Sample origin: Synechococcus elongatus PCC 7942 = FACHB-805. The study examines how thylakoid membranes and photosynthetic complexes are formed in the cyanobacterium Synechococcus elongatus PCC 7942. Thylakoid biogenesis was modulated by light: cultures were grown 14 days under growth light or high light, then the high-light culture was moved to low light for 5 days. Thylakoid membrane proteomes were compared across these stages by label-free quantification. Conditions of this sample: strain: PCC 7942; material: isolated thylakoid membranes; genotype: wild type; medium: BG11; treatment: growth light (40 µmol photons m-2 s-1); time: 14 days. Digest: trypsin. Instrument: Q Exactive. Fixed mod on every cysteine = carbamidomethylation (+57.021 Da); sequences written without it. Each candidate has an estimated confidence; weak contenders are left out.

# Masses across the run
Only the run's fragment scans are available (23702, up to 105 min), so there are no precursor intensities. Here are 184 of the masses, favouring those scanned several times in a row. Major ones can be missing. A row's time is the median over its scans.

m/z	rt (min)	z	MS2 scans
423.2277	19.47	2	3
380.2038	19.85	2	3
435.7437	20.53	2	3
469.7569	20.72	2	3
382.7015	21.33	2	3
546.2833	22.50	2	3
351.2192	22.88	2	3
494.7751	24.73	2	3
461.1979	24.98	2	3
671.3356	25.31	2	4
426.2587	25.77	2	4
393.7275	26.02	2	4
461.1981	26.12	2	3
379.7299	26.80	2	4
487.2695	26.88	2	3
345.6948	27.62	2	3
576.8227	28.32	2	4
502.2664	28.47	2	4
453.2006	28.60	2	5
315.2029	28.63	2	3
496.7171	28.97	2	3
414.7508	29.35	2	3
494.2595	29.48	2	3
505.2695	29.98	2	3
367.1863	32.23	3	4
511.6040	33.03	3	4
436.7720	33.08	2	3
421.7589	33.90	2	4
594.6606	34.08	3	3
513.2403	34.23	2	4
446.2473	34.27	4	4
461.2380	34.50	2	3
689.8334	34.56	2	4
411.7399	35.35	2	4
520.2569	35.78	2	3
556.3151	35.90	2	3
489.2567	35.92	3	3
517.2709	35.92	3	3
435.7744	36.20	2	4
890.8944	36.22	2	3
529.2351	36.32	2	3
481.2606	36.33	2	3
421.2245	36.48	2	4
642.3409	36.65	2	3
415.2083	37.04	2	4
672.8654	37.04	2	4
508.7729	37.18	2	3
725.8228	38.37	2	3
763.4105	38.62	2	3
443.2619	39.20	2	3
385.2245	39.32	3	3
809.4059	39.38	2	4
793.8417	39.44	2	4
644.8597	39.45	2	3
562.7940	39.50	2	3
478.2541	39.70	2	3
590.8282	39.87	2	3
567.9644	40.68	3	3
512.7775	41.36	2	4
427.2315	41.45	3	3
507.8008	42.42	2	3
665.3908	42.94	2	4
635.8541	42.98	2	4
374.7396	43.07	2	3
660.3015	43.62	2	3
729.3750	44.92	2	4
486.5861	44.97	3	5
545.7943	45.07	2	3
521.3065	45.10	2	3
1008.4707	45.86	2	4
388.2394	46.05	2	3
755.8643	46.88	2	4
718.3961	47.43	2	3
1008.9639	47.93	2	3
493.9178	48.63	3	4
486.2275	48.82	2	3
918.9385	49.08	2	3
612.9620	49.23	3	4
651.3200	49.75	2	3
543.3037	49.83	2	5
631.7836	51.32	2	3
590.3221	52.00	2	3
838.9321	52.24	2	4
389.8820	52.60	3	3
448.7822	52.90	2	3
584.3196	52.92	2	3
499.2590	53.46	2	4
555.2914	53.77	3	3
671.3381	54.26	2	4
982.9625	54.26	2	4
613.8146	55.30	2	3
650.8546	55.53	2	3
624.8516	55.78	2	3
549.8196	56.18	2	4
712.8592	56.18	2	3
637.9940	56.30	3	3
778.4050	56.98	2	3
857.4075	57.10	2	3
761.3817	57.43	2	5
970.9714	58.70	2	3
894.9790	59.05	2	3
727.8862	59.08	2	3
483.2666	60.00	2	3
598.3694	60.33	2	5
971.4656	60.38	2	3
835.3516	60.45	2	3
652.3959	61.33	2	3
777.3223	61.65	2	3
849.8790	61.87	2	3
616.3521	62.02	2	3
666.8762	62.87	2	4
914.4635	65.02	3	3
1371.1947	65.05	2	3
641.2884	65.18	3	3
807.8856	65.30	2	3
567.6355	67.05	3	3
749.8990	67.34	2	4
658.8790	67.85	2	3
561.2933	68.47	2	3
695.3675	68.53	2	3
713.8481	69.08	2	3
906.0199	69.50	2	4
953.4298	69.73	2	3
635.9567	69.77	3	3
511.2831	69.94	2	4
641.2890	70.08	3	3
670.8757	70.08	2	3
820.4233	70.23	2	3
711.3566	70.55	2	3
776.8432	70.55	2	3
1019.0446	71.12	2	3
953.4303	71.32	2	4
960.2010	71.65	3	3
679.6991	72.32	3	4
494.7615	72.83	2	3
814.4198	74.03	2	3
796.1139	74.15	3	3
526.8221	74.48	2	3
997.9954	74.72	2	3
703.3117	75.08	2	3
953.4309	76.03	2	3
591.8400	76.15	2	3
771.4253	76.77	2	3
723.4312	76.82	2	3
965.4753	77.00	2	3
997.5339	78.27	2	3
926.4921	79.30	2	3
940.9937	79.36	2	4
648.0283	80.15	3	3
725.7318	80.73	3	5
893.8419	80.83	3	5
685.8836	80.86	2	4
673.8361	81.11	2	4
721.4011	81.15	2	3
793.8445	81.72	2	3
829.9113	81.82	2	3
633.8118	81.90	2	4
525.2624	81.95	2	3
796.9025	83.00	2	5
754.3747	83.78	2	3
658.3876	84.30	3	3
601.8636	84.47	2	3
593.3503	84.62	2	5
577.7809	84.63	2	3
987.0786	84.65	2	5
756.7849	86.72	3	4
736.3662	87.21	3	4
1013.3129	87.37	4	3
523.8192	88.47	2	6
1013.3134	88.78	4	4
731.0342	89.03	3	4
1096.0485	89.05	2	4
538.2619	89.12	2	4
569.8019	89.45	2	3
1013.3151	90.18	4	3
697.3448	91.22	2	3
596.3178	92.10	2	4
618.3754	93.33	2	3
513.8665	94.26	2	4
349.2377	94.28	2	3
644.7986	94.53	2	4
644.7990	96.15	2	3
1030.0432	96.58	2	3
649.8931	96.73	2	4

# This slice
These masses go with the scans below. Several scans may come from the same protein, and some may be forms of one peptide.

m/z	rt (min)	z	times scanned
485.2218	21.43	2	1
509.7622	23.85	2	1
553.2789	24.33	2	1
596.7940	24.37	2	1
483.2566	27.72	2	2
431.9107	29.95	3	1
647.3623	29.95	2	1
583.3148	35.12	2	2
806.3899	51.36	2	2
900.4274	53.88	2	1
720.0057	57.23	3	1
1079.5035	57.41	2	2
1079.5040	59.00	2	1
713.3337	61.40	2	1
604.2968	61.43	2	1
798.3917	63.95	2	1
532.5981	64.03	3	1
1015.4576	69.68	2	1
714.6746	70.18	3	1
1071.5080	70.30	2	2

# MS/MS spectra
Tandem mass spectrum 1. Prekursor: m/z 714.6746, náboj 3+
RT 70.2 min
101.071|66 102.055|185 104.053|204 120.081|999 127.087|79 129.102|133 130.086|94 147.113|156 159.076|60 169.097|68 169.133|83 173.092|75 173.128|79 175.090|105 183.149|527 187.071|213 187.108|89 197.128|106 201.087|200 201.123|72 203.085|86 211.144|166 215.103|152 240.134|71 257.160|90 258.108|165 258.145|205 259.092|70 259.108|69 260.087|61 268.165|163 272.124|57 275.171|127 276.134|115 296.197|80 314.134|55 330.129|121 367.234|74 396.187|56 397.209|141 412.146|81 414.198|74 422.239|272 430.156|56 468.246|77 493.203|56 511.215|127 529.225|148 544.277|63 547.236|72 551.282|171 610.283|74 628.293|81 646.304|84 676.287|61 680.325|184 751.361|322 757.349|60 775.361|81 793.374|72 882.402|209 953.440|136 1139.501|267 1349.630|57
Top hit: VDGSSTVFPIGEAMAEEFQK
Assignment confidence: almost certain
From: Phosphate-binding protein (Synpcc7942_2444, Q31KE5)
Fragment annotation: immonium Q (101.071), immonium E (102.055), immonium M (104.053), immonium F (120.081), y(1)-H2O (129.102), y(1)-NH3 (130.086), y(1) (147.113), GE-CO internal (159.076), EA-CO internal (173.092), TV-CO internal (173.128), AM-CO internal (175.090), PI-CO internal (183.149), GE internal (187.071), a(2) (187.108), EA internal (201.087), TV internal (201.123), AM internal (203.085), PI internal (211.144), b(2) (215.103), y(2)-H2O (257.160), GEA internal (258.108), y(2)-NH3 (258.145), EE internal (259.092), DGS internal (260.087), PIG internal (268.165), b(3) (272.124), y(2) (275.171), FQ internal (276.134), AEE internal (330.129), PIGE internal (397.209), y(3) (422.239), PIGEA internal (468.246), b(6)-H2O (529.225), b(6) (547.236), y(4) (551.282), b(7)-H2O (628.293), b(7) (646.304), y(5) (680.325), y(6) (751.361), b(8)-H2O (775.361), b(8) (793.374), y(7) (882.402), y(8) (953.440), y(10) (1139.501), y(12) (1349.630)

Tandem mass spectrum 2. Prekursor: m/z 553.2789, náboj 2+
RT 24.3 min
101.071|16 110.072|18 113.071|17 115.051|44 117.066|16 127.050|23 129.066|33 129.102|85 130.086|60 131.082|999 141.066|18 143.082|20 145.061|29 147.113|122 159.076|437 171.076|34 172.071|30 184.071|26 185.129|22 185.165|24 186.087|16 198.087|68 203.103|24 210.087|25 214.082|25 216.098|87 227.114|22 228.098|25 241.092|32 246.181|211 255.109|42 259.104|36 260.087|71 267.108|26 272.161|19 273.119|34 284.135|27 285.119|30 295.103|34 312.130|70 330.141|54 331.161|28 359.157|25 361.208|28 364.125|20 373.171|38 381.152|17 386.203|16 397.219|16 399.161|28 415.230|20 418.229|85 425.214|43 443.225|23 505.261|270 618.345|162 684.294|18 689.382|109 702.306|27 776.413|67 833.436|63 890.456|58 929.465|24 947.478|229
Top hit: SAGGGSALSGDVK
Assignment confidence: almost certain
From: Phosphate-binding protein (Synpcc7942_2444, Q31KE5)
Fragment annotation: AG-CO internal (101.071), GG internal (115.051), GS-CO internal (117.066), GS-H2O internal (127.050), AG internal (129.066), y(1)-H2O (129.102), y(1)-NH3 (130.086), a(2) (131.082), b(2)-H2O (141.066), GS internal (145.061), y(1) (147.113), b(2) (159.076), GGG internal (172.071), AL internal (185.129), AGG internal (186.087), b(3)-H2O (198.087), b(3) (216.098), y(2) (246.181), b(4)-H2O (255.109), GGGS internal (259.104), SGD internal (260.087), SAL internal (272.161), b(4) (273.119), b(5)-H2O (312.130), b(5) (330.141), SGDV internal (359.157), y(3) (361.208), LSGD internal (373.171), b(6)-H2O (399.161), y(4) (418.229), y(5) (505.261), y(6) (618.345), y(7) (689.382), y(8) (776.413), y(9) (833.436), y(10) (890.456), y(11)-H2O (929.465), y(11) (947.478)

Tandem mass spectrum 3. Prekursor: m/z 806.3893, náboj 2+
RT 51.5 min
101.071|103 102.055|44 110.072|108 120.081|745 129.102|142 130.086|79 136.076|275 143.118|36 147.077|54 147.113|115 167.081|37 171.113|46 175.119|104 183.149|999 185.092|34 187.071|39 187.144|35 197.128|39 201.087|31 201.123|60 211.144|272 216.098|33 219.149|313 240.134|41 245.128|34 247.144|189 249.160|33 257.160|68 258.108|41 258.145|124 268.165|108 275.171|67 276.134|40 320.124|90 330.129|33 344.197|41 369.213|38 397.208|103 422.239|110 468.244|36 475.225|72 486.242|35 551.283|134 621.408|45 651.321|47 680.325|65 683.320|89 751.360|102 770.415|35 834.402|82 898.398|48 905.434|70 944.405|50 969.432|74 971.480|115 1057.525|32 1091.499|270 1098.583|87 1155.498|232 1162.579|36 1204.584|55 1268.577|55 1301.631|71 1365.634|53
Against scan 1, this peptide measures about 530.24 Da lighter. The peaks in common include that scan's y(1), y(2), y(3), y(4), y(5) and y(6).
Top hit: VFPIGEAM(ox)AEEFQK
Assignment confidence: almost certain
From: Phosphate-binding protein (Synpcc7942_2444, Q31KE5)
Fragment annotation: immonium Q (101.071), immonium E (102.055), immonium F (120.081), y(1)-H2O (129.102), y(1)-NH3 (130.086), y(1) (147.113), a(2) (219.149), b(2) (247.144), y(2)-H2O (257.160), GEA internal (258.108), y(2)-NH3 (258.145), PIG internal (268.165), y(2) (275.171), AEE internal (330.129), b(3) (344.197), PIGE internal (397.208), y(3) (422.239), PIGEA internal (468.244), y(4) (551.283), y(12)-CH4SO^2 (651.321), y(5) (680.325), y(12)^2 (683.320), y(6) (751.360), y(7)-CH4SO (834.402), y(7) (898.398), y(8)-CH4SO (905.434), y(8) (969.432), y(10)-CH4SO (1091.499), y(10) (1155.498), y(11)-CH4SO (1204.584), y(11) (1268.577), y(12)-CH4SO (1301.631), y(12) (1365.634)

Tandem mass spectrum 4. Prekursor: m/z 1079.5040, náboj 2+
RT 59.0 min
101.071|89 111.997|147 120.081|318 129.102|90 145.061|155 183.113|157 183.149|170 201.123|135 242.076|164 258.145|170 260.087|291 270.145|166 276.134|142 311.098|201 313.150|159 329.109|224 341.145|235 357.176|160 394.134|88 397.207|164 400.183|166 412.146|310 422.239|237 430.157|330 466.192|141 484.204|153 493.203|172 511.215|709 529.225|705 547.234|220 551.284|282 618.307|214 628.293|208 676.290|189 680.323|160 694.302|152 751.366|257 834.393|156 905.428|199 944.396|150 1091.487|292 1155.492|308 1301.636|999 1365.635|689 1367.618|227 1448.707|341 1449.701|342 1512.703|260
Relative to scan 1, the neutral mass is about 15.99 Da heavier. Shared peaks include scan 1's b(6), y(3), y(4), y(5) and y(6). Moved by the same mass: that scan's y(10) to 1155.492, y(12) to 1365.635.
Top hit: VDGSSTVFPIGEAM(ox)AEEFQK
Assignment confidence: highly likely
From: Phosphate-binding protein (Synpcc7942_2444, Q31KE5)
Fragment annotation: immonium Q (101.071), immonium F (120.081), y(1)-H2O (129.102), DGS-H2O internal (242.076), y(2)-NH3 (258.145), DGS internal (260.087), b(4)-H2O (341.145), PIGE internal (397.207), y(3) (422.239), b(6)-H2O (529.225), b(6) (547.234), y(4) (551.284), b(7)-H2O (628.293), y(5) (680.323), y(6) (751.366), y(7)-CH4SO (834.393), y(10) (1155.492), y(12)-CH4SO (1301.636), y(12) (1365.635), y(13)-CH4SO (1448.707), y(13)-CH4SO+i (1449.701), y(13) (1512.703)

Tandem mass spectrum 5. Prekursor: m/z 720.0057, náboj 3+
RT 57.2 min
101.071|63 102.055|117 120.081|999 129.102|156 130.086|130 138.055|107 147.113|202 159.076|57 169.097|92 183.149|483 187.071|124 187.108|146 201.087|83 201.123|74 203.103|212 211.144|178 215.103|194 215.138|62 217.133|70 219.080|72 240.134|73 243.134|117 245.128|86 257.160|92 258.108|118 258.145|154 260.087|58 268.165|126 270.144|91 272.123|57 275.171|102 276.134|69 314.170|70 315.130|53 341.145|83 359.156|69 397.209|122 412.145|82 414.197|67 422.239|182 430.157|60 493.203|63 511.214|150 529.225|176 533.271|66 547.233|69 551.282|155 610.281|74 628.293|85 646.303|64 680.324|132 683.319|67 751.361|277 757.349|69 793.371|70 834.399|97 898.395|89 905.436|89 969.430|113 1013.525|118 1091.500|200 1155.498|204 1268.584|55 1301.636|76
Same neutral mass as scan 4, at another charge, but 2 min earlier. The peaks in common include that scan's b(6), y(3), y(4), y(5), y(6) and y(10).
Top hit: VDGSSTVFPIGEAM(ox)AEEFQK
Assignment confidence: almost certain
From: Phosphate-binding protein (Synpcc7942_2444, Q31KE5)
Fragment annotation: immonium Q (101.071), immonium E (102.055), immonium F (120.081), y(1)-H2O (129.102), y(1)-NH3 (130.086), y(1) (147.113), GE-CO internal (159.076), PI-CO internal (183.149), GE internal (187.071), a(2) (187.108), EA internal (201.087), TV internal (201.123), PI internal (211.144), b(2) (215.103), FP-CO internal (217.133), AM(ox) internal (219.080), FP internal (245.128), y(2)-H2O (257.160), GEA internal (258.108), y(2)-NH3 (258.145), DGS internal (260.087), PIG internal (268.165), b(3) (272.123), y(2) (275.171), FQ internal (276.134), b(4)-H2O (341.145), b(4) (359.156), PIGE internal (397.209), y(3) (422.239), b(6)-H2O (529.225), y(4)-H2O (533.271), b(6) (547.233), y(4) (551.282), b(7)-H2O (628.293), b(7) (646.303), y(5) (680.324), y(12)^2 (683.319), y(6) (751.361), b(8) (793.371), y(7)-CH4SO (834.399), y(7) (898.395), y(8)-CH4SO (905.436), y(8) (969.430), y(10)-CH4SO (1091.500), y(10) (1155.498), y(11) (1268.584), y(12)-CH4SO (1301.636)

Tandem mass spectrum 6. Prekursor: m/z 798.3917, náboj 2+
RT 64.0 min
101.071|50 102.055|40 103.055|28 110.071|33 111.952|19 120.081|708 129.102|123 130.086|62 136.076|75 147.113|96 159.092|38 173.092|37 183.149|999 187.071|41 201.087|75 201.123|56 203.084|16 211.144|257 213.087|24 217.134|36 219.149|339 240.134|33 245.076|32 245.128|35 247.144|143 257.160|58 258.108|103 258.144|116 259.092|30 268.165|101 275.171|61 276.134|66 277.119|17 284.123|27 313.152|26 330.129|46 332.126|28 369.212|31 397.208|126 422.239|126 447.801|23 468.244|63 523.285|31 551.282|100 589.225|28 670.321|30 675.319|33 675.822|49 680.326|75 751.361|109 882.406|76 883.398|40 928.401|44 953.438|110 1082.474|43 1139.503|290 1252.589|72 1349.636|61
Relative to scan 3, this peptide measures about 16.00 Da lighter. The peaks in common include scan 3's b(2), y(1), y(2), y(3), y(4), y(5) and y(6). Moved by the same mass: scan 3's y(7) to 882.406, y(8) to 953.438, y(10) to 1139.503, y(11) to 1252.589, y(12) to 1349.636.
Top hit: VFPIGEAMAEEFQK
Assignment confidence: almost certain
From: Phosphate-binding protein (Synpcc7942_2444, Q31KE5)
Fragment annotation: immonium Q (101.071), immonium E (102.055), immonium F (120.081), y(1)-H2O (129.102), y(1)-NH3 (130.086), y(1) (147.113), EA-CO internal (173.092), PI-CO internal (183.149), GE internal (187.071), EA internal (201.087), AM internal (203.084), PI internal (211.144), FP-CO internal (217.134), a(2) (219.149), FP internal (245.128), b(2) (247.144), y(2)-H2O (257.160), GEA internal (258.108), y(2)-NH3 (258.144), EE internal (259.092), PIG internal (268.165), y(2) (275.171), FQ internal (276.134), EF internal (277.119), AEE internal (330.129), EAM internal (332.126), PIGE internal (397.208), y(3) (422.239), PIGEA internal (468.244), y(4) (551.282), y(12)^2 (675.319), y(12)^2+i (675.822), y(5) (680.326), y(6) (751.361), y(7) (882.406), y(8) (953.438), y(9) (1082.474), y(10) (1139.503), y(11) (1252.589), y(12) (1349.636)

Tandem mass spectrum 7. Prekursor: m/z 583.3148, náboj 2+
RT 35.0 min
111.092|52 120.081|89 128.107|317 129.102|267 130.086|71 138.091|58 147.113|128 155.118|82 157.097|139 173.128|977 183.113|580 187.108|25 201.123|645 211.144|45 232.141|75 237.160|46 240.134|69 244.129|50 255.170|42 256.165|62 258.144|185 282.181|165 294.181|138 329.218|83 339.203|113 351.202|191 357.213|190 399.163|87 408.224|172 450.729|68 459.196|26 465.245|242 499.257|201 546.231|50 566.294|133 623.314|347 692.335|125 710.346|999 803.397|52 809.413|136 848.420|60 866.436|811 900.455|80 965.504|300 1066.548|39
Top hit: VTVGVSGTGGGFK
Assignment confidence: almost certain
From: Phosphate-binding protein (Synpcc7942_2444, Q31KE5)
Fragment annotation: immonium F (120.081), y(1)-H2O (129.102), y(1)-NH3 (130.086), y(1) (147.113), VG internal (157.097), a(2) (173.128), b(2)-H2O (183.113), VS internal (187.108), b(2) (201.123), TVG-H2O internal (240.134), GVS internal (244.129), VGV internal (256.165), TVG internal (258.144), b(3)-H2O (282.181), y(2) (294.181), a(4) (329.218), b(4)-H2O (339.203), y(3) (351.202), b(4) (357.213), y(4) (408.224), y(5) (465.245), y(6) (566.294), y(7) (623.314), y(8)-H2O (692.335), y(8) (710.346), y(9) (809.413), y(10)-H2O (848.420), y(10) (866.436), y(11) (965.504), y(12) (1066.548)

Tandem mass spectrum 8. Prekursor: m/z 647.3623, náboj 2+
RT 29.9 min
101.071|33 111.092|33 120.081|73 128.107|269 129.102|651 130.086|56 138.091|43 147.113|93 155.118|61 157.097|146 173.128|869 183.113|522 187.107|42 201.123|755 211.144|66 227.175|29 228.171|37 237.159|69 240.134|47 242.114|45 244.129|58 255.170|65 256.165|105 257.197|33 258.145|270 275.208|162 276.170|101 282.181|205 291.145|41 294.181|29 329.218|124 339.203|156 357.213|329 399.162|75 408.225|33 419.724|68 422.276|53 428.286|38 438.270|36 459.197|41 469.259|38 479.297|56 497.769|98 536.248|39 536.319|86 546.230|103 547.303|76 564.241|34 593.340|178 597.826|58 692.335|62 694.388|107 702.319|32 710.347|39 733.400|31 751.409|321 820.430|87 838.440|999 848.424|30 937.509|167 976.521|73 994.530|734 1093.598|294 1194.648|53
Relative to scan 7, the neutral mass is about 128.10 Da heavier. Shared peaks include that scan's b(2), b(4) and y(1). Shifted by that mass: scan 7's y(2) to 422.276 (y(3) here), y(3) to 479.297 (y(4) here), y(4) to 536.319 (y(5) here), y(5) to 593.340 (y(6) here), y(6) to 694.388 (y(7) here).
Top hit: VTVGVSGTGGGFKK
Assignment confidence: almost certain
From: Phosphate-binding protein (Synpcc7942_2444, Q31KE5)
Fragment annotation: immonium F (120.081), y(1)-H2O (129.102), y(1)-NH3 (130.086), y(1) (147.113), VG internal (157.097), a(2) (173.128), b(2)-H2O (183.113), VS internal (187.107), b(2) (201.123), TVG-H2O internal (240.134), GVS internal (244.129), VGV internal (256.165), y(2)-H2O (257.197), TVG internal (258.145), y(2) (275.208), FK internal (276.170), b(3)-H2O (282.181), a(4) (329.218), b(4)-H2O (339.203), b(4) (357.213), y(9)^2 (419.724), y(3) (422.276), b(5)-H2O (438.270), y(10)^2 (469.259), y(4) (479.297), y(11)^2 (497.769), y(5) (536.319), y(12)^2 (547.303), y(6) (593.340), y(13)^2 (597.826), y(7) (694.388), y(8)-H2O (733.400), y(8) (751.409), y(9)-H2O (820.430), y(9) (838.440), y(10) (937.509), y(11)-H2O (976.521), y(11) (994.530), y(12) (1093.598), y(13) (1194.648)

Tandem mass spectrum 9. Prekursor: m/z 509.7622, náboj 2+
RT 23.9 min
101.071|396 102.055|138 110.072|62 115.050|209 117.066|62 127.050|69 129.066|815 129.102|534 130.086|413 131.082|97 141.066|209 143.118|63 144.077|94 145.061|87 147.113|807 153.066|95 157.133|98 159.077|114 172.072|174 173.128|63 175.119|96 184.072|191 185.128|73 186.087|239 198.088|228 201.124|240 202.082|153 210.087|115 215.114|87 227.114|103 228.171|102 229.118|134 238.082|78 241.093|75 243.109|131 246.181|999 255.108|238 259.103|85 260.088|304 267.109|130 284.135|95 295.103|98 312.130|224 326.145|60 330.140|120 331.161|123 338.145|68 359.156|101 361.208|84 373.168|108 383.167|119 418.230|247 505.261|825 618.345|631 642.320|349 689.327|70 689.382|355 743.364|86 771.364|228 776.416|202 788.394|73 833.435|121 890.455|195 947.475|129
Relative to scan 2, this peptide measures about 87.03 Da lighter. Shared peaks include that scan's y(4), y(5), y(6), y(7), y(8), y(9), y(10) and y(11). Moved by the same mass: scan 2's b(3) to 129.066 (b(2) here), b(4) to 186.087 (b(3) here), b(5) to 243.109 (b(4) here).
Top hit: AGGGSALSGDVK
Assignment confidence: almost certain
From: Phosphate-binding protein (Synpcc7942_2444, Q31KE5)
Fragment annotation: a(2) (101.071), GG internal (115.050), GS-CO internal (117.066), GS-H2O internal (127.050), b(2) (129.066), y(1)-H2O (129.102), y(1)-NH3 (130.086), SA-CO internal (131.082), SA-H2O internal (141.066), GS internal (145.061), y(1) (147.113), AL-CO internal (157.133), SA internal (159.077), GGG internal (172.072), LS-CO internal (173.128), GGS-H2O internal (184.072), AL internal (185.128), b(3) (186.087), LS internal (201.124), GGS internal (202.082), a(4) (215.114), y(2)-H2O (228.171), b(4) (243.109), y(2) (246.181), GGGS internal (259.103), SGD internal (260.088), b(5)-H2O (312.130), b(5) (330.140), SGDV internal (359.156), y(3) (361.208), LSGD internal (373.168), b(6)-H2O (383.167), y(4) (418.230), y(5) (505.261), y(6) (618.345), y(7) (689.382), y(8) (776.416), y(9) (833.435), y(10) (890.455), y(11) (947.475)

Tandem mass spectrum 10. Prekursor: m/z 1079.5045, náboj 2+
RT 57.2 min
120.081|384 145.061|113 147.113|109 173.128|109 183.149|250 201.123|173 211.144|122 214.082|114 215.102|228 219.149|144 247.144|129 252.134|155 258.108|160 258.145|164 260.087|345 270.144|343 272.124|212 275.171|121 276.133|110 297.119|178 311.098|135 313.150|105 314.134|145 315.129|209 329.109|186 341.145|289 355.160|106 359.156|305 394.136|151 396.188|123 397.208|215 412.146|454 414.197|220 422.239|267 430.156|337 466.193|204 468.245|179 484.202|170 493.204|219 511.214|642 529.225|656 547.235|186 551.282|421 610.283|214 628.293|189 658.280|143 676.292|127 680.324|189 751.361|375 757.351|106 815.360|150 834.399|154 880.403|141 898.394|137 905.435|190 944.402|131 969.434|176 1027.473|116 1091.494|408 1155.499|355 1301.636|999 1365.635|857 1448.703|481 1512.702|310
Same neutral mass as scan 5, at another charge and at about the same time. Recurring here: scan 5's y(2), y(3), y(4), y(5), y(6), y(7), y(8) and y(10).
Top hit: VDGSSTVFPIGEAM(ox)AEEFQK
Assignment confidence: almost certain
From: Phosphate-binding protein (Synpcc7942_2444, Q31KE5)
Fragment annotation: immonium F (120.081), y(1) (147.113), b(2) (215.102), GEA internal (258.108), y(2)-NH3 (258.145), DGS internal (260.087), b(3) (272.124), y(2) (275.171), b(4)-H2O (341.145), b(4) (359.156), PIGE internal (397.208), y(3) (422.239), PIGEA internal (468.245), b(6)-H2O (529.225), b(6) (547.235), y(4) (551.282), b(7)-H2O (628.293), y(5) (680.324), y(6) (751.361), y(7)-CH4SO (834.399), y(7) (898.394), y(8)-CH4SO (905.435), y(8) (969.434), y(10)-CH4SO (1091.494), y(10) (1155.499), y(12)-CH4SO (1301.636), y(12) (1365.635), y(13)-CH4SO (1448.703), y(13) (1512.702)

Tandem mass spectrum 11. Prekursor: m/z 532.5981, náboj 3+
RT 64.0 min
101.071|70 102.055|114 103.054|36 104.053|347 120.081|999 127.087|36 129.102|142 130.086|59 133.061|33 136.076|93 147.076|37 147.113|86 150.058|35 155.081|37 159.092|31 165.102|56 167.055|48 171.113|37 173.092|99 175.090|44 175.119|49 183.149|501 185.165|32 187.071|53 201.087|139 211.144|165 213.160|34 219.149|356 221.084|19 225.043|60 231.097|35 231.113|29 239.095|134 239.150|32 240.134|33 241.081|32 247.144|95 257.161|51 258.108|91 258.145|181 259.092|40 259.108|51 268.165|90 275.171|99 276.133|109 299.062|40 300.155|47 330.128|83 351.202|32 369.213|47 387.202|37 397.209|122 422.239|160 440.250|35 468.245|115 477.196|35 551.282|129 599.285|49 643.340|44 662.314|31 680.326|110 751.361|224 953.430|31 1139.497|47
The same neutral mass as scan 6, at another charge and at about the same time. Shared peaks include that scan's y(1), y(2), y(3), y(4), y(5), y(6), y(8) and y(10).
Top hit: VFPIGEAMAEEFQK
Assignment confidence: almost certain
From: Phosphate-binding protein (Synpcc7942_2444, Q31KE5)
Fragment annotation: immonium Q (101.071), immonium E (102.055), immonium M (104.053), immonium F (120.081), y(1)-H2O (129.102), y(1)-NH3 (130.086), y(1) (147.113), IG internal (171.113), EA-CO internal (173.092), PI-CO internal (183.149), GE internal (187.071), EA internal (201.087), PI internal (211.144), a(2) (219.149), EE-CO internal (231.097), EE-H2O internal (241.081), b(2) (247.144), y(2)-H2O (257.161), GEA internal (258.108), y(2)-NH3 (258.145), EE internal (259.092), PIG internal (268.165), y(2) (275.171), FQ internal (276.133), IGE internal (300.155), AEE internal (330.128), PIGE internal (397.209), y(3) (422.239), PIGEA internal (468.245), AEEF internal (477.196), y(4) (551.282), PIGEAM internal (599.285), b(6) (643.340), y(5)-H2O (662.314), y(5) (680.326), y(6) (751.361), y(8) (953.430), y(10) (1139.497)

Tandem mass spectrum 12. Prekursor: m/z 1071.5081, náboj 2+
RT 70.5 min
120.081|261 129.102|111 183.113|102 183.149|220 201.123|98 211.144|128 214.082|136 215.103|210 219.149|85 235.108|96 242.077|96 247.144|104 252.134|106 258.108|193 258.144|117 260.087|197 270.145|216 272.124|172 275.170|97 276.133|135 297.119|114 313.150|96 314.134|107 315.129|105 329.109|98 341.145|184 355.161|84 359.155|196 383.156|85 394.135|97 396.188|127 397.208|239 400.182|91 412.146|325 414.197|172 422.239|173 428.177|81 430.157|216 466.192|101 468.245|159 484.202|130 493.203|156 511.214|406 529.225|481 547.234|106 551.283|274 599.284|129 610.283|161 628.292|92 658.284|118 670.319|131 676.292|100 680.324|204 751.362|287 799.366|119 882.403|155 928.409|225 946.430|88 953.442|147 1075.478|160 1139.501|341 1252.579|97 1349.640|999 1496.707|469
Same neutral mass as scan 1, in a different charge state and at about the same time. The peaks in common include scan 1's y(3), y(4), y(5), y(6), y(7), y(8), y(10) and y(12).
Top hit: VDGSSTVFPIGEAMAEEFQK
Assignment confidence: almost certain
From: Phosphate-binding protein (Synpcc7942_2444, Q31KE5)
Fragment annotation: immonium F (120.081), y(1)-H2O (129.102), TV-H2O internal (183.113), PI-CO internal (183.149), TV internal (201.123), PI internal (211.144), b(2) (215.103), VF-CO internal (219.149), DGS-H2O internal (242.077), VF internal (247.144), GEA internal (258.108), y(2)-NH3 (258.144), DGS internal (260.087), b(3) (272.124), y(2) (275.170), FQ internal (276.133), b(4)-H2O (341.145), b(4) (359.155), PIGE internal (397.208), y(3) (422.239), b(5)-H2O (428.177), PIGEA internal (468.245), b(6)-H2O (529.225), b(6) (547.234), y(4) (551.283), PIGEAM internal (599.284), b(7)-H2O (628.292), y(5) (680.324), y(6) (751.362), y(7) (882.403), y(8) (953.442), y(10) (1139.501), y(11) (1252.579), y(12) (1349.640), y(13) (1496.707)

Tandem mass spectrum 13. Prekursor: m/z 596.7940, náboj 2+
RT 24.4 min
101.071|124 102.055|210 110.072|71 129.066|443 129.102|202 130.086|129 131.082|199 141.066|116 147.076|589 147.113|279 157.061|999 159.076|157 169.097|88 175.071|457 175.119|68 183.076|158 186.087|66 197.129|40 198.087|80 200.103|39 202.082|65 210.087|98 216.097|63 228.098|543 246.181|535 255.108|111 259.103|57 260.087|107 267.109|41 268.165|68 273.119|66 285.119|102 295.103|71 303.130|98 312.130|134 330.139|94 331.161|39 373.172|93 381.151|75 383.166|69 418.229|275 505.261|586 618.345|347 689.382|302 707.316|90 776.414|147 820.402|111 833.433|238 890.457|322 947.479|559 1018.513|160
Against scan 2, the neutral mass is about 87.03 Da heavier. Recurring here: that scan's y(4), y(5), y(6), y(7), y(8), y(9), y(10) and y(11). Moved by the same mass: that scan's b(3) to 303.130 (b(4) here).
Top hit: SSAGGGSALSGDVK
Assignment confidence: almost certain
From: Phosphate-binding protein (Synpcc7942_2444, Q31KE5)
Fragment annotation: AG-CO internal (101.071), AG internal (129.066), y(1)-H2O (129.102), y(1)-NH3 (130.086), SA-CO internal (131.082), SA-H2O internal (141.066), a(2) (147.076), y(1) (147.113), b(2)-H2O (157.061), SA internal (159.076), b(2) (175.071), AGG internal (186.087), SAG-H2O internal (198.087), GGS internal (202.082), SAG internal (216.097), b(3)-H2O (228.098), y(2) (246.181), GGGS internal (259.103), SGD internal (260.087), SAGG internal (273.119), b(4)-H2O (285.119), b(4) (303.130), LSGD internal (373.172), y(4) (418.229), y(5) (505.261), y(6) (618.345), y(7) (689.382), y(8) (776.414), y(9) (833.433), y(10) (890.457), y(11) (947.479), y(12) (1018.513)

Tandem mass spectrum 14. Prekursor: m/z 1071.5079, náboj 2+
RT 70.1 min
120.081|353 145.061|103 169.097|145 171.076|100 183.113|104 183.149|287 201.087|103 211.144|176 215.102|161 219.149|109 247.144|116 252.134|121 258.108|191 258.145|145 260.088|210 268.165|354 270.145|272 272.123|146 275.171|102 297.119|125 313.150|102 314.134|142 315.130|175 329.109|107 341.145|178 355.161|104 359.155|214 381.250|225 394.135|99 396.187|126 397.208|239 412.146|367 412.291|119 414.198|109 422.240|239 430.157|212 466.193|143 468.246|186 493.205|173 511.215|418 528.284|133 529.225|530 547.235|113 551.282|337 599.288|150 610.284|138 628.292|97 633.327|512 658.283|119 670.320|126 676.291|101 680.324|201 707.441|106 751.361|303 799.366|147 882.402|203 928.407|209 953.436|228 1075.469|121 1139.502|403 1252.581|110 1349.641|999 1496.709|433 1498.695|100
Same precursor as scan 12 and at about the same time. Recurring here: that scan's y(5), y(6), y(7), y(8), y(10), y(11), y(12) and y(13).
Top hit: VDGSSTVFPIGEAMAEEFQK
Assignment confidence: almost certain
From: Phosphate-binding protein (Synpcc7942_2444, Q31KE5)
Fragment annotation: immonium F (120.081), GS internal (145.061), PI-CO internal (183.149), EA internal (201.087), PI internal (211.144), b(2) (215.102), VF-CO internal (219.149), VF internal (247.144), GEA internal (258.108), y(2)-NH3 (258.145), DGS internal (260.088), PIG internal (268.165), b(3) (272.123), y(2) (275.171), b(4)-H2O (341.145), b(4) (359.155), PIGE internal (397.208), y(3) (422.240), PIGEA internal (468.246), b(6)-H2O (529.225), b(6) (547.235), y(4) (551.282), PIGEAM internal (599.288), b(7)-H2O (628.292), y(5) (680.324), y(6) (751.361), y(7) (882.402), y(8) (953.436), y(10) (1139.502), y(11) (1252.581), y(12) (1349.641), y(13) (1496.709)

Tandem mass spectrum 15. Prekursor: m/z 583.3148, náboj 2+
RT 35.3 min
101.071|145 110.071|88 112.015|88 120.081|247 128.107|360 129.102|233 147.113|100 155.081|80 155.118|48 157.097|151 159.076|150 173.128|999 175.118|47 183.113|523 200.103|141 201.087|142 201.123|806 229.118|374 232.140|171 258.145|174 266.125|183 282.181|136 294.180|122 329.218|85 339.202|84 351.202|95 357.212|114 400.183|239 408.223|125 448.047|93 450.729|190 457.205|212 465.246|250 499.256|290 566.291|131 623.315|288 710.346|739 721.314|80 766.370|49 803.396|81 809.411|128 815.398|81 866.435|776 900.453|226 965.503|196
Same precursor as scan 7 and at about the same time. Recurring here: that scan's y(4), y(5), y(6), y(7), y(8), y(9), y(10) and y(11).
Top hit: VTVGVSGTGGGFK
Assignment confidence: almost certain
From: Phosphate-binding protein (Synpcc7942_2444, Q31KE5)
Fragment annotation: immonium F (120.081), y(1)-H2O (129.102), y(1) (147.113), VG internal (157.097), GT internal (159.076), a(2) (173.128), b(2)-H2O (183.113), b(2) (201.123), TVG internal (258.145), b(3)-H2O (282.181), y(2) (294.180), a(4) (329.218), b(4)-H2O (339.202), y(3) (351.202), b(4) (357.212), y(4) (408.223), y(5) (465.246), y(6) (566.291), y(7) (623.315), y(8) (710.346), y(9) (809.411), y(10) (866.435), y(11) (965.503)

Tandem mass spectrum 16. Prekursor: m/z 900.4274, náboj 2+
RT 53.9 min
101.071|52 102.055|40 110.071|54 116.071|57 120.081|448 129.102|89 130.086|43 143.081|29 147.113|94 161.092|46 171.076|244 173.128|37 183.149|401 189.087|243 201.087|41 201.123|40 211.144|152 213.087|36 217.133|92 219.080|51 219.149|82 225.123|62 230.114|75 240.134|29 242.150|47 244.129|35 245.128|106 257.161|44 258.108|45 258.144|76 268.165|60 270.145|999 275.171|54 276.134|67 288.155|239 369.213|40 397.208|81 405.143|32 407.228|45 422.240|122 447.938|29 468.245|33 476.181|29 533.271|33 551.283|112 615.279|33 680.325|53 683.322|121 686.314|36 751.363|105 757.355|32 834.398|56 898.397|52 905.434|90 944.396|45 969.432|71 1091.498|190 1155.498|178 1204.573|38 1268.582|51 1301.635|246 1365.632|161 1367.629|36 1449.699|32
Relative to scan 3, the neutral mass is about 188.08 Da heavier. Shared peaks include scan 3's y(5), y(6), y(7), y(8), y(10), y(11), y(12) and y(12)^2.
Top hit: STVFPIGEAM(ox)AEEFQK
Assignment confidence: almost certain
From: Phosphate-binding protein (Synpcc7942_2444, Q31KE5)
Fragment annotation: immonium Q (101.071), immonium E (102.055), immonium F (120.081), y(1)-H2O (129.102), y(1)-NH3 (130.086), y(1) (147.113), a(2) (161.092), b(2)-H2O (171.076), TV-CO internal (173.128), PI-CO internal (183.149), b(2) (189.087), EA internal (201.087), TV internal (201.123), PI internal (211.144), FP-CO internal (217.133), AM(ox) internal (219.080), FP internal (245.128), y(2)-H2O (257.161), GEA internal (258.108), y(2)-NH3 (258.144), PIG internal (268.165), b(3)-H2O (270.145), y(2) (275.171), FQ internal (276.134), b(3) (288.155), PIGE internal (397.208), GEAM(ox) internal (405.143), y(3) (422.240), PIGEA internal (468.245), y(4)-H2O (533.271), y(4) (551.283), PIGEAM(ox) internal (615.279), y(5) (680.325), y(12)^2 (683.322), y(6) (751.363), y(7)-CH4SO (834.398), y(7) (898.397), y(8)-CH4SO (905.434), y(8) (969.432), y(10)-CH4SO (1091.498), y(10) (1155.498), y(11) (1268.582), y(12)-CH4SO (1301.635), y(12) (1365.632)

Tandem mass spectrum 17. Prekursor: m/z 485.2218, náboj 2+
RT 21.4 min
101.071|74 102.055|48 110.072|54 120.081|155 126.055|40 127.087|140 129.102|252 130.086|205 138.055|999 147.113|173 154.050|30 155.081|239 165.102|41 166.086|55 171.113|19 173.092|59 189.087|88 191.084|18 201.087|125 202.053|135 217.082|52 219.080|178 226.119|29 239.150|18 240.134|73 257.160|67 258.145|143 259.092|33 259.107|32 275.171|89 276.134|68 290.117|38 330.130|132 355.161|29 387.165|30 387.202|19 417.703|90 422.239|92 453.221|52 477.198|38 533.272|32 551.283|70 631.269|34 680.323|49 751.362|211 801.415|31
Compared with scan 3, this peptide measures about 642.34 Da lighter. Recurring here: that scan's y(1), y(2), y(3), y(4), y(5) and y(6).
Top hit: AM(ox)AEEFQK
Assignment confidence: almost certain
From: Phosphate-binding protein (Synpcc7942_2444, Q31KE5)
Fragment annotation: immonium Q (101.071), immonium E (102.055), immonium F (120.081), y(1)-H2O (129.102), y(1)-NH3 (130.086), y(1) (147.113), b(2)-CH4SO (155.081), a(2) (191.084), b(2) (219.080), b(3)-CH4SO (226.119), y(2)-H2O (257.160), y(2)-NH3 (258.145), y(2) (275.171), b(3) (290.117), AEE internal (330.130), b(4)-CH4SO (355.161), y(3) (422.239), precursor-CH4SO^2 (453.221), AEEF internal (477.198), y(4)-H2O (533.272), y(4) (551.283), b(6)-CH4SO (631.269), y(5) (680.323), y(6) (751.362)

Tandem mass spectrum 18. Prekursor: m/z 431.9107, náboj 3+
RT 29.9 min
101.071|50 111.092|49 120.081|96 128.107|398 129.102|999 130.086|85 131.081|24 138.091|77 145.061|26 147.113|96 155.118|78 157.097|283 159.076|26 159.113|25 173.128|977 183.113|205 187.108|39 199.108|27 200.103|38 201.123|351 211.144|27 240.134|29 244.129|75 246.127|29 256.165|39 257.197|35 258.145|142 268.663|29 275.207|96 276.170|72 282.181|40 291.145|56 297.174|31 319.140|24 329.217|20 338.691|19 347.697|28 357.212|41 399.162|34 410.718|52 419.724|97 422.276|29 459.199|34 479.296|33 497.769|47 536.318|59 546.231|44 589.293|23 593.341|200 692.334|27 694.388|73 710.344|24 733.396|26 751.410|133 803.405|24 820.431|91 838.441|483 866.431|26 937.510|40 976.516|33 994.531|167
The same neutral mass as scan 8, in a different charge state and at about the same time. Recurring here: that scan's y(6), y(7), y(8), y(9), y(9)^2, y(10), y(11) and y(11)^2.
Top hit: VTVGVSGTGGGFKK
Assignment confidence: almost certain
From: Phosphate-binding protein (Synpcc7942_2444, Q31KE5)
Fragment annotation: immonium F (120.081), y(1)-H2O (129.102), y(1)-NH3 (130.086), GT-CO internal (131.081), SG internal (145.061), y(1) (147.113), VG internal (157.097), GT internal (159.076), VS-CO internal (159.113), a(2) (173.128), b(2)-H2O (183.113), VS internal (187.108), b(2) (201.123), TVG-H2O internal (240.134), GVS internal (244.129), VGV internal (256.165), y(2)-H2O (257.197), TVG internal (258.145), y(5)^2 (268.663), y(2) (275.207), FK internal (276.170), b(3)-H2O (282.181), y(6)^2 (297.174), GGGF internal (319.140), a(4) (329.217), y(7)-H2O^2 (338.691), y(7)^2 (347.697), b(4) (357.212), y(9)-H2O^2 (410.718), y(9)^2 (419.724), y(3) (422.276), y(4) (479.296), y(11)^2 (497.769), y(5) (536.318), y(6) (593.341), y(7) (694.388), y(8)-H2O (733.396), y(8) (751.410), y(9)-H2O (820.431), y(9) (838.441), y(10) (937.510), y(11)-H2O (976.516), y(11) (994.531)

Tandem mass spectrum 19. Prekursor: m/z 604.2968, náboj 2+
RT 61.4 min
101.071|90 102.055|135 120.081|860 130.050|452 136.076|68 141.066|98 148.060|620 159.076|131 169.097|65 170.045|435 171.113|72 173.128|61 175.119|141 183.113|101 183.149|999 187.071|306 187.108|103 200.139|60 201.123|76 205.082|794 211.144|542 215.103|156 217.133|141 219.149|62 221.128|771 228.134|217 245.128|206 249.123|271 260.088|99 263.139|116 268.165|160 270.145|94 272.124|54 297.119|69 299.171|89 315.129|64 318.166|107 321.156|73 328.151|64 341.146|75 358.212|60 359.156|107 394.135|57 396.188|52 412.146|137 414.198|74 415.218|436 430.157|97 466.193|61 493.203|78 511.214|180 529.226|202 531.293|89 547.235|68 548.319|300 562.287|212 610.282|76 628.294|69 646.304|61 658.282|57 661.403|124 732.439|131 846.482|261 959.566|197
Relative to scan 14, the neutral mass is about 934.42 Da lighter. Recurring here: scan 14's b(2), b(3), b(4) and b(6). Shifted by that mass: that scan's y(10) to 205.082 (y(2) here), y(11) to 318.166 (y(3) here), y(12) to 415.218 (y(4) here), y(13) to 562.287 (y(5) here).
Top hit: VDGSSTVFPIGE
Assignment confidence: almost certain
From: Phosphate-binding protein (Synpcc7942_2444, Q31KE5)
Fragment annotation: immonium E (102.055), immonium F (120.081), y(1)-H2O (130.050), y(1) (148.060), y(2)-H2O (187.071), a(2) (187.108), y(2) (205.082), b(2) (215.103), DGS internal (260.088), PIG internal (268.165), b(3) (272.124), y(3) (318.166), b(4)-H2O (341.146), FPI internal (358.212), b(4) (359.156), y(4) (415.218), b(6)-H2O (529.226), b(6) (547.235), y(5) (562.287), b(7)-H2O (628.294), b(7) (646.304)

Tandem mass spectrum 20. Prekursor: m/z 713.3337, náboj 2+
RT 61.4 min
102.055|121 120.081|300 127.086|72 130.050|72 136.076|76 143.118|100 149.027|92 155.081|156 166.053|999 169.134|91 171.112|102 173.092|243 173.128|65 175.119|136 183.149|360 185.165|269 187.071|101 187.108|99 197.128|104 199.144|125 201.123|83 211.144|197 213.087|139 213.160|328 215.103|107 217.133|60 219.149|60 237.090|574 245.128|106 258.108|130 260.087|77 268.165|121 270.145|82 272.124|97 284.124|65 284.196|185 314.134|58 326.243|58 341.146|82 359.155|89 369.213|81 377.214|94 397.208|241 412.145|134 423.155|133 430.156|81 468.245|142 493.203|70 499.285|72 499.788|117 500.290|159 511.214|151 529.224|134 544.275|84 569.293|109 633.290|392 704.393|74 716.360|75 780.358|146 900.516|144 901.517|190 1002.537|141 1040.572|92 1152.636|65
Compared with scan 4, this peptide measures about 732.34 Da lighter. Shifted by that mass: scan 4's y(10) to 423.155 (y(4) here), y(12) to 633.290 (y(6) here), y(13) to 780.358 (y(7) here).
Top hit: VDGSSTVFPIGEAM(ox)
Assignment confidence: almost certain
From: Phosphate-binding protein (Synpcc7942_2444, Q31KE5)
Fragment annotation: immonium E (102.055), immonium F (120.081), y(1) (166.053), y(2)-CH4SO (173.092), a(2) (187.108), b(2) (215.103), y(2) (237.090), GEA internal (258.108), DGS internal (260.087), PIG internal (268.165), b(3) (272.124), b(4)-H2O (341.146), b(4) (359.155), PIGE internal (397.208), y(4) (423.155), PIGEA internal (468.245), b(6)-H2O (529.224), y(6)-CH4SO (569.293), y(6) (633.290), y(7)-CH4SO (716.360), y(7) (780.358)

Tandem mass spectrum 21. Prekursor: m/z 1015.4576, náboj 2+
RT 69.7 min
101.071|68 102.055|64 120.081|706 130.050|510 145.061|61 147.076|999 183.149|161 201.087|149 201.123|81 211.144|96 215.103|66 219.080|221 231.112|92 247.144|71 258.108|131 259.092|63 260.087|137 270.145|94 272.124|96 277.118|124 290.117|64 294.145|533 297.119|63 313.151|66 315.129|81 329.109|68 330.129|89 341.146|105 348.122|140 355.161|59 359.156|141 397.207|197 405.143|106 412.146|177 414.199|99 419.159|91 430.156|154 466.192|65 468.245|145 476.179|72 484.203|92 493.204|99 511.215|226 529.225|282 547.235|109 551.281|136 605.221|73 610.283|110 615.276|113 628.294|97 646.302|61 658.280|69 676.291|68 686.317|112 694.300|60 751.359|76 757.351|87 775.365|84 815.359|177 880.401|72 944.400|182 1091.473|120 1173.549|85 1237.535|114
Compared with scan 4, the neutral mass is about 128.09 Da lighter. Shared peaks include scan 4's b(6). Moved by the same mass: that scan's y(3) to 294.145 (y(2) here), y(12) to 1237.535 (y(11) here).
Top hit: VDGSSTVFPIGEAM(ox)AEEFQ
Assignment confidence: highly likely
From: Phosphate-binding protein (Synpcc7942_2444, Q31KE5)
Fragment annotation: immonium Q (101.071), immonium E (102.055), immonium F (120.081), y(1)-NH3 (130.050), GS internal (145.061), y(1) (147.076), PI-CO internal (183.149), EA internal (201.087), TV internal (201.123), PI internal (211.144), b(2) (215.103), AM(ox) internal (219.080), VF internal (247.144), GEA internal (258.108), EE internal (259.092), DGS internal (260.087), b(3) (272.124), y(2)-NH3 (277.118), AM(ox)A internal (290.117), y(2) (294.145), AEE internal (330.129), b(4)-H2O (341.146), EAM(ox) internal (348.122), b(4) (359.156), PIGE internal (397.207), GEAM(ox) internal (405.143), EAM(ox)A internal (419.159), PIGEA internal (468.245), b(6)-H2O (529.225), b(6) (547.235), PIGEAM(ox) internal (615.276), b(7)-H2O (628.294), b(7) (646.302), b(8)-H2O (775.365), y(11) (1237.535)

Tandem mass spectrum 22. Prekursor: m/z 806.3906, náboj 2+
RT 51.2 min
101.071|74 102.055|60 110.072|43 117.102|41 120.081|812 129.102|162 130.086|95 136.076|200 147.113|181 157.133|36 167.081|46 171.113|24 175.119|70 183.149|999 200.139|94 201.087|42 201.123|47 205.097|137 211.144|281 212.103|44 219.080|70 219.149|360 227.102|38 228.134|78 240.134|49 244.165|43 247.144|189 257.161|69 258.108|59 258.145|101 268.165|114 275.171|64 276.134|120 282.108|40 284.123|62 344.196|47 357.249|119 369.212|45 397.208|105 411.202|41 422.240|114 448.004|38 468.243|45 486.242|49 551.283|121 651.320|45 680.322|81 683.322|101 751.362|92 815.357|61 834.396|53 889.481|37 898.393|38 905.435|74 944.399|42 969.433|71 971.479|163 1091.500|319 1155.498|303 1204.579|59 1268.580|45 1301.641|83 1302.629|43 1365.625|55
Same precursor as scan 3 and at about the same time. Shared peaks include scan 3's y(5), y(6), y(7), y(8), y(10), y(11), y(12) and y(12)^2.
Top hit: VFPIGEAM(ox)AEEFQK
Assignment confidence: almost certain
From: Phosphate-binding protein (Synpcc7942_2444, Q31KE5)
Fragment annotation: immonium Q (101.071), immonium E (102.055), immonium F (120.081), y(1)-H2O (129.102), y(1)-NH3 (130.086), y(1) (147.113), a(2) (219.149), b(2) (247.144), y(2)-H2O (257.161), GEA internal (258.108), y(2)-NH3 (258.145), PIG internal (268.165), y(2) (275.171), b(3) (344.196), PIGE internal (397.208), y(3) (422.240), PIGEA internal (468.243), y(4) (551.283), y(12)-CH4SO^2 (651.320), y(5) (680.322), y(12)^2 (683.322), y(6) (751.362), y(7)-CH4SO (834.396), y(7) (898.393), y(8)-CH4SO (905.435), y(8) (969.433), y(10)-CH4SO (1091.500), y(10) (1155.498), y(11)-CH4SO (1204.579), y(11) (1268.580), y(12)-CH4SO (1301.641), y(12) (1365.625)

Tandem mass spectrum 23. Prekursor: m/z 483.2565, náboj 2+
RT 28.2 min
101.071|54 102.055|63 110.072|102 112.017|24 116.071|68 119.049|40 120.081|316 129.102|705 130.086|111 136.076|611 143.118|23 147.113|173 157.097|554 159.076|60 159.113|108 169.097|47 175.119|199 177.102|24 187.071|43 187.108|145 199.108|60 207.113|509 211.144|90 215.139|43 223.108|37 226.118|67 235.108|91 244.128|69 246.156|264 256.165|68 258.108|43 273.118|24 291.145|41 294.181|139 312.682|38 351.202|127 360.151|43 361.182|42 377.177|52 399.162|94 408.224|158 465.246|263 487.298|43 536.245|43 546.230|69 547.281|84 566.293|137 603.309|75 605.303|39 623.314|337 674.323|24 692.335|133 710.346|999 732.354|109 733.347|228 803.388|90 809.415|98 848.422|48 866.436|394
Compared with scan 7, this peptide measures about 200.12 Da lighter. The peaks in common include that scan's y(3), y(4), y(5), y(6), y(7), y(8), y(9) and y(10). Shifted by that mass: scan 7's b(4) to 157.097 (b(2) here).
Top hit: VGVSGTGGGFK
Assignment confidence: almost certain
From: Phosphate-binding protein (Synpcc7942_2444, Q31KE5)
Fragment annotation: immonium F (120.081), a(2) (129.102), y(1)-NH3 (130.086), y(1) (147.113), b(2) (157.097), GT internal (159.076), VS-CO internal (159.113), VS-H2O internal (169.097), VS internal (187.108), GVS-H2O internal (226.118), GVS internal (244.128), b(3) (256.165), GTGG internal (273.118), y(2) (294.181), y(3) (351.202), y(4) (408.224), y(5) (465.246), y(6) (566.293), y(7)-H2O (605.303), y(7) (623.314), y(8)-H2O (692.335), y(8) (710.346), y(9) (809.415), y(10)-H2O (848.422), y(10) (866.436)

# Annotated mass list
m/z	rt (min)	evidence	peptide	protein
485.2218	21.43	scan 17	AM(ox)AEEFQK	Phosphate-binding protein (Q31KE5)
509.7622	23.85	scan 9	AGGGSALSGDVK	Phosphate-binding protein (Q31KE5)
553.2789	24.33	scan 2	SAGGGSALSGDVK	Phosphate-binding protein (Q31KE5)
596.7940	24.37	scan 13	SSAGGGSALSGDVK	Phosphate-binding protein (Q31KE5)
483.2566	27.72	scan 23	VGVSGTGGGFK	Phosphate-binding protein (Q31KE5)
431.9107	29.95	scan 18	VTVGVSGTGGGFKK	Phosphate-binding protein (Q31KE5)
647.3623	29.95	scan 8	VTVGVSGTGGGFKK	Phosphate-binding protein (Q31KE5)
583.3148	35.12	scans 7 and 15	VTVGVSGTGGGFK	Phosphate-binding protein (Q31KE5)
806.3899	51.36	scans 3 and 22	VFPIGEAM(ox)AEEFQK	Phosphate-binding protein (Q31KE5)
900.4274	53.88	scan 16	STVFPIGEAM(ox)AEEFQK	Phosphate-binding protein (Q31KE5)
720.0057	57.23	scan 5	VDGSSTVFPIGEAM(ox)AEEFQK	Phosphate-binding protein (Q31KE5)
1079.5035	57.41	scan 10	VDGSSTVFPIGEAM(ox)AEEFQK	Phosphate-binding protein (Q31KE5)
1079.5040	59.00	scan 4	VDGSSTVFPIGEAM(ox)AEEFQK	Phosphate-binding protein (Q31KE5)
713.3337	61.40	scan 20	VDGSSTVFPIGEAM(ox)	Phosphate-binding protein (Q31KE5)
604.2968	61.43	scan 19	VDGSSTVFPIGE	Phosphate-binding protein (Q31KE5)
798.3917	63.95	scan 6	VFPIGEAMAEEFQK	Phosphate-binding protein (Q31KE5)
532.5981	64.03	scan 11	VFPIGEAMAEEFQK	Phosphate-binding protein (Q31KE5)
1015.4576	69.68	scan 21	VDGSSTVFPIGEAM(ox)AEEFQ	Phosphate-binding protein (Q31KE5)
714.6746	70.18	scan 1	VDGSSTVFPIGEAMAEEFQK	Phosphate-binding protein (Q31KE5)
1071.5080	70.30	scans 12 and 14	VDGSSTVFPIGEAMAEEFQK	Phosphate-binding protein (Q31KE5)

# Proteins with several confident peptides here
- Scans 1, 2, 3, 4, 5, 6, 7, 8, 9, 10, 11, 12, 13, 14, 15, 16, 17, 18, 19, 20, 21, 22 and 23: 13 peptides of Phosphate-binding protein (Synpcc7942_2444, Q31KE5). These scans cover residues 29-62 and 69-82 of its 337 residues.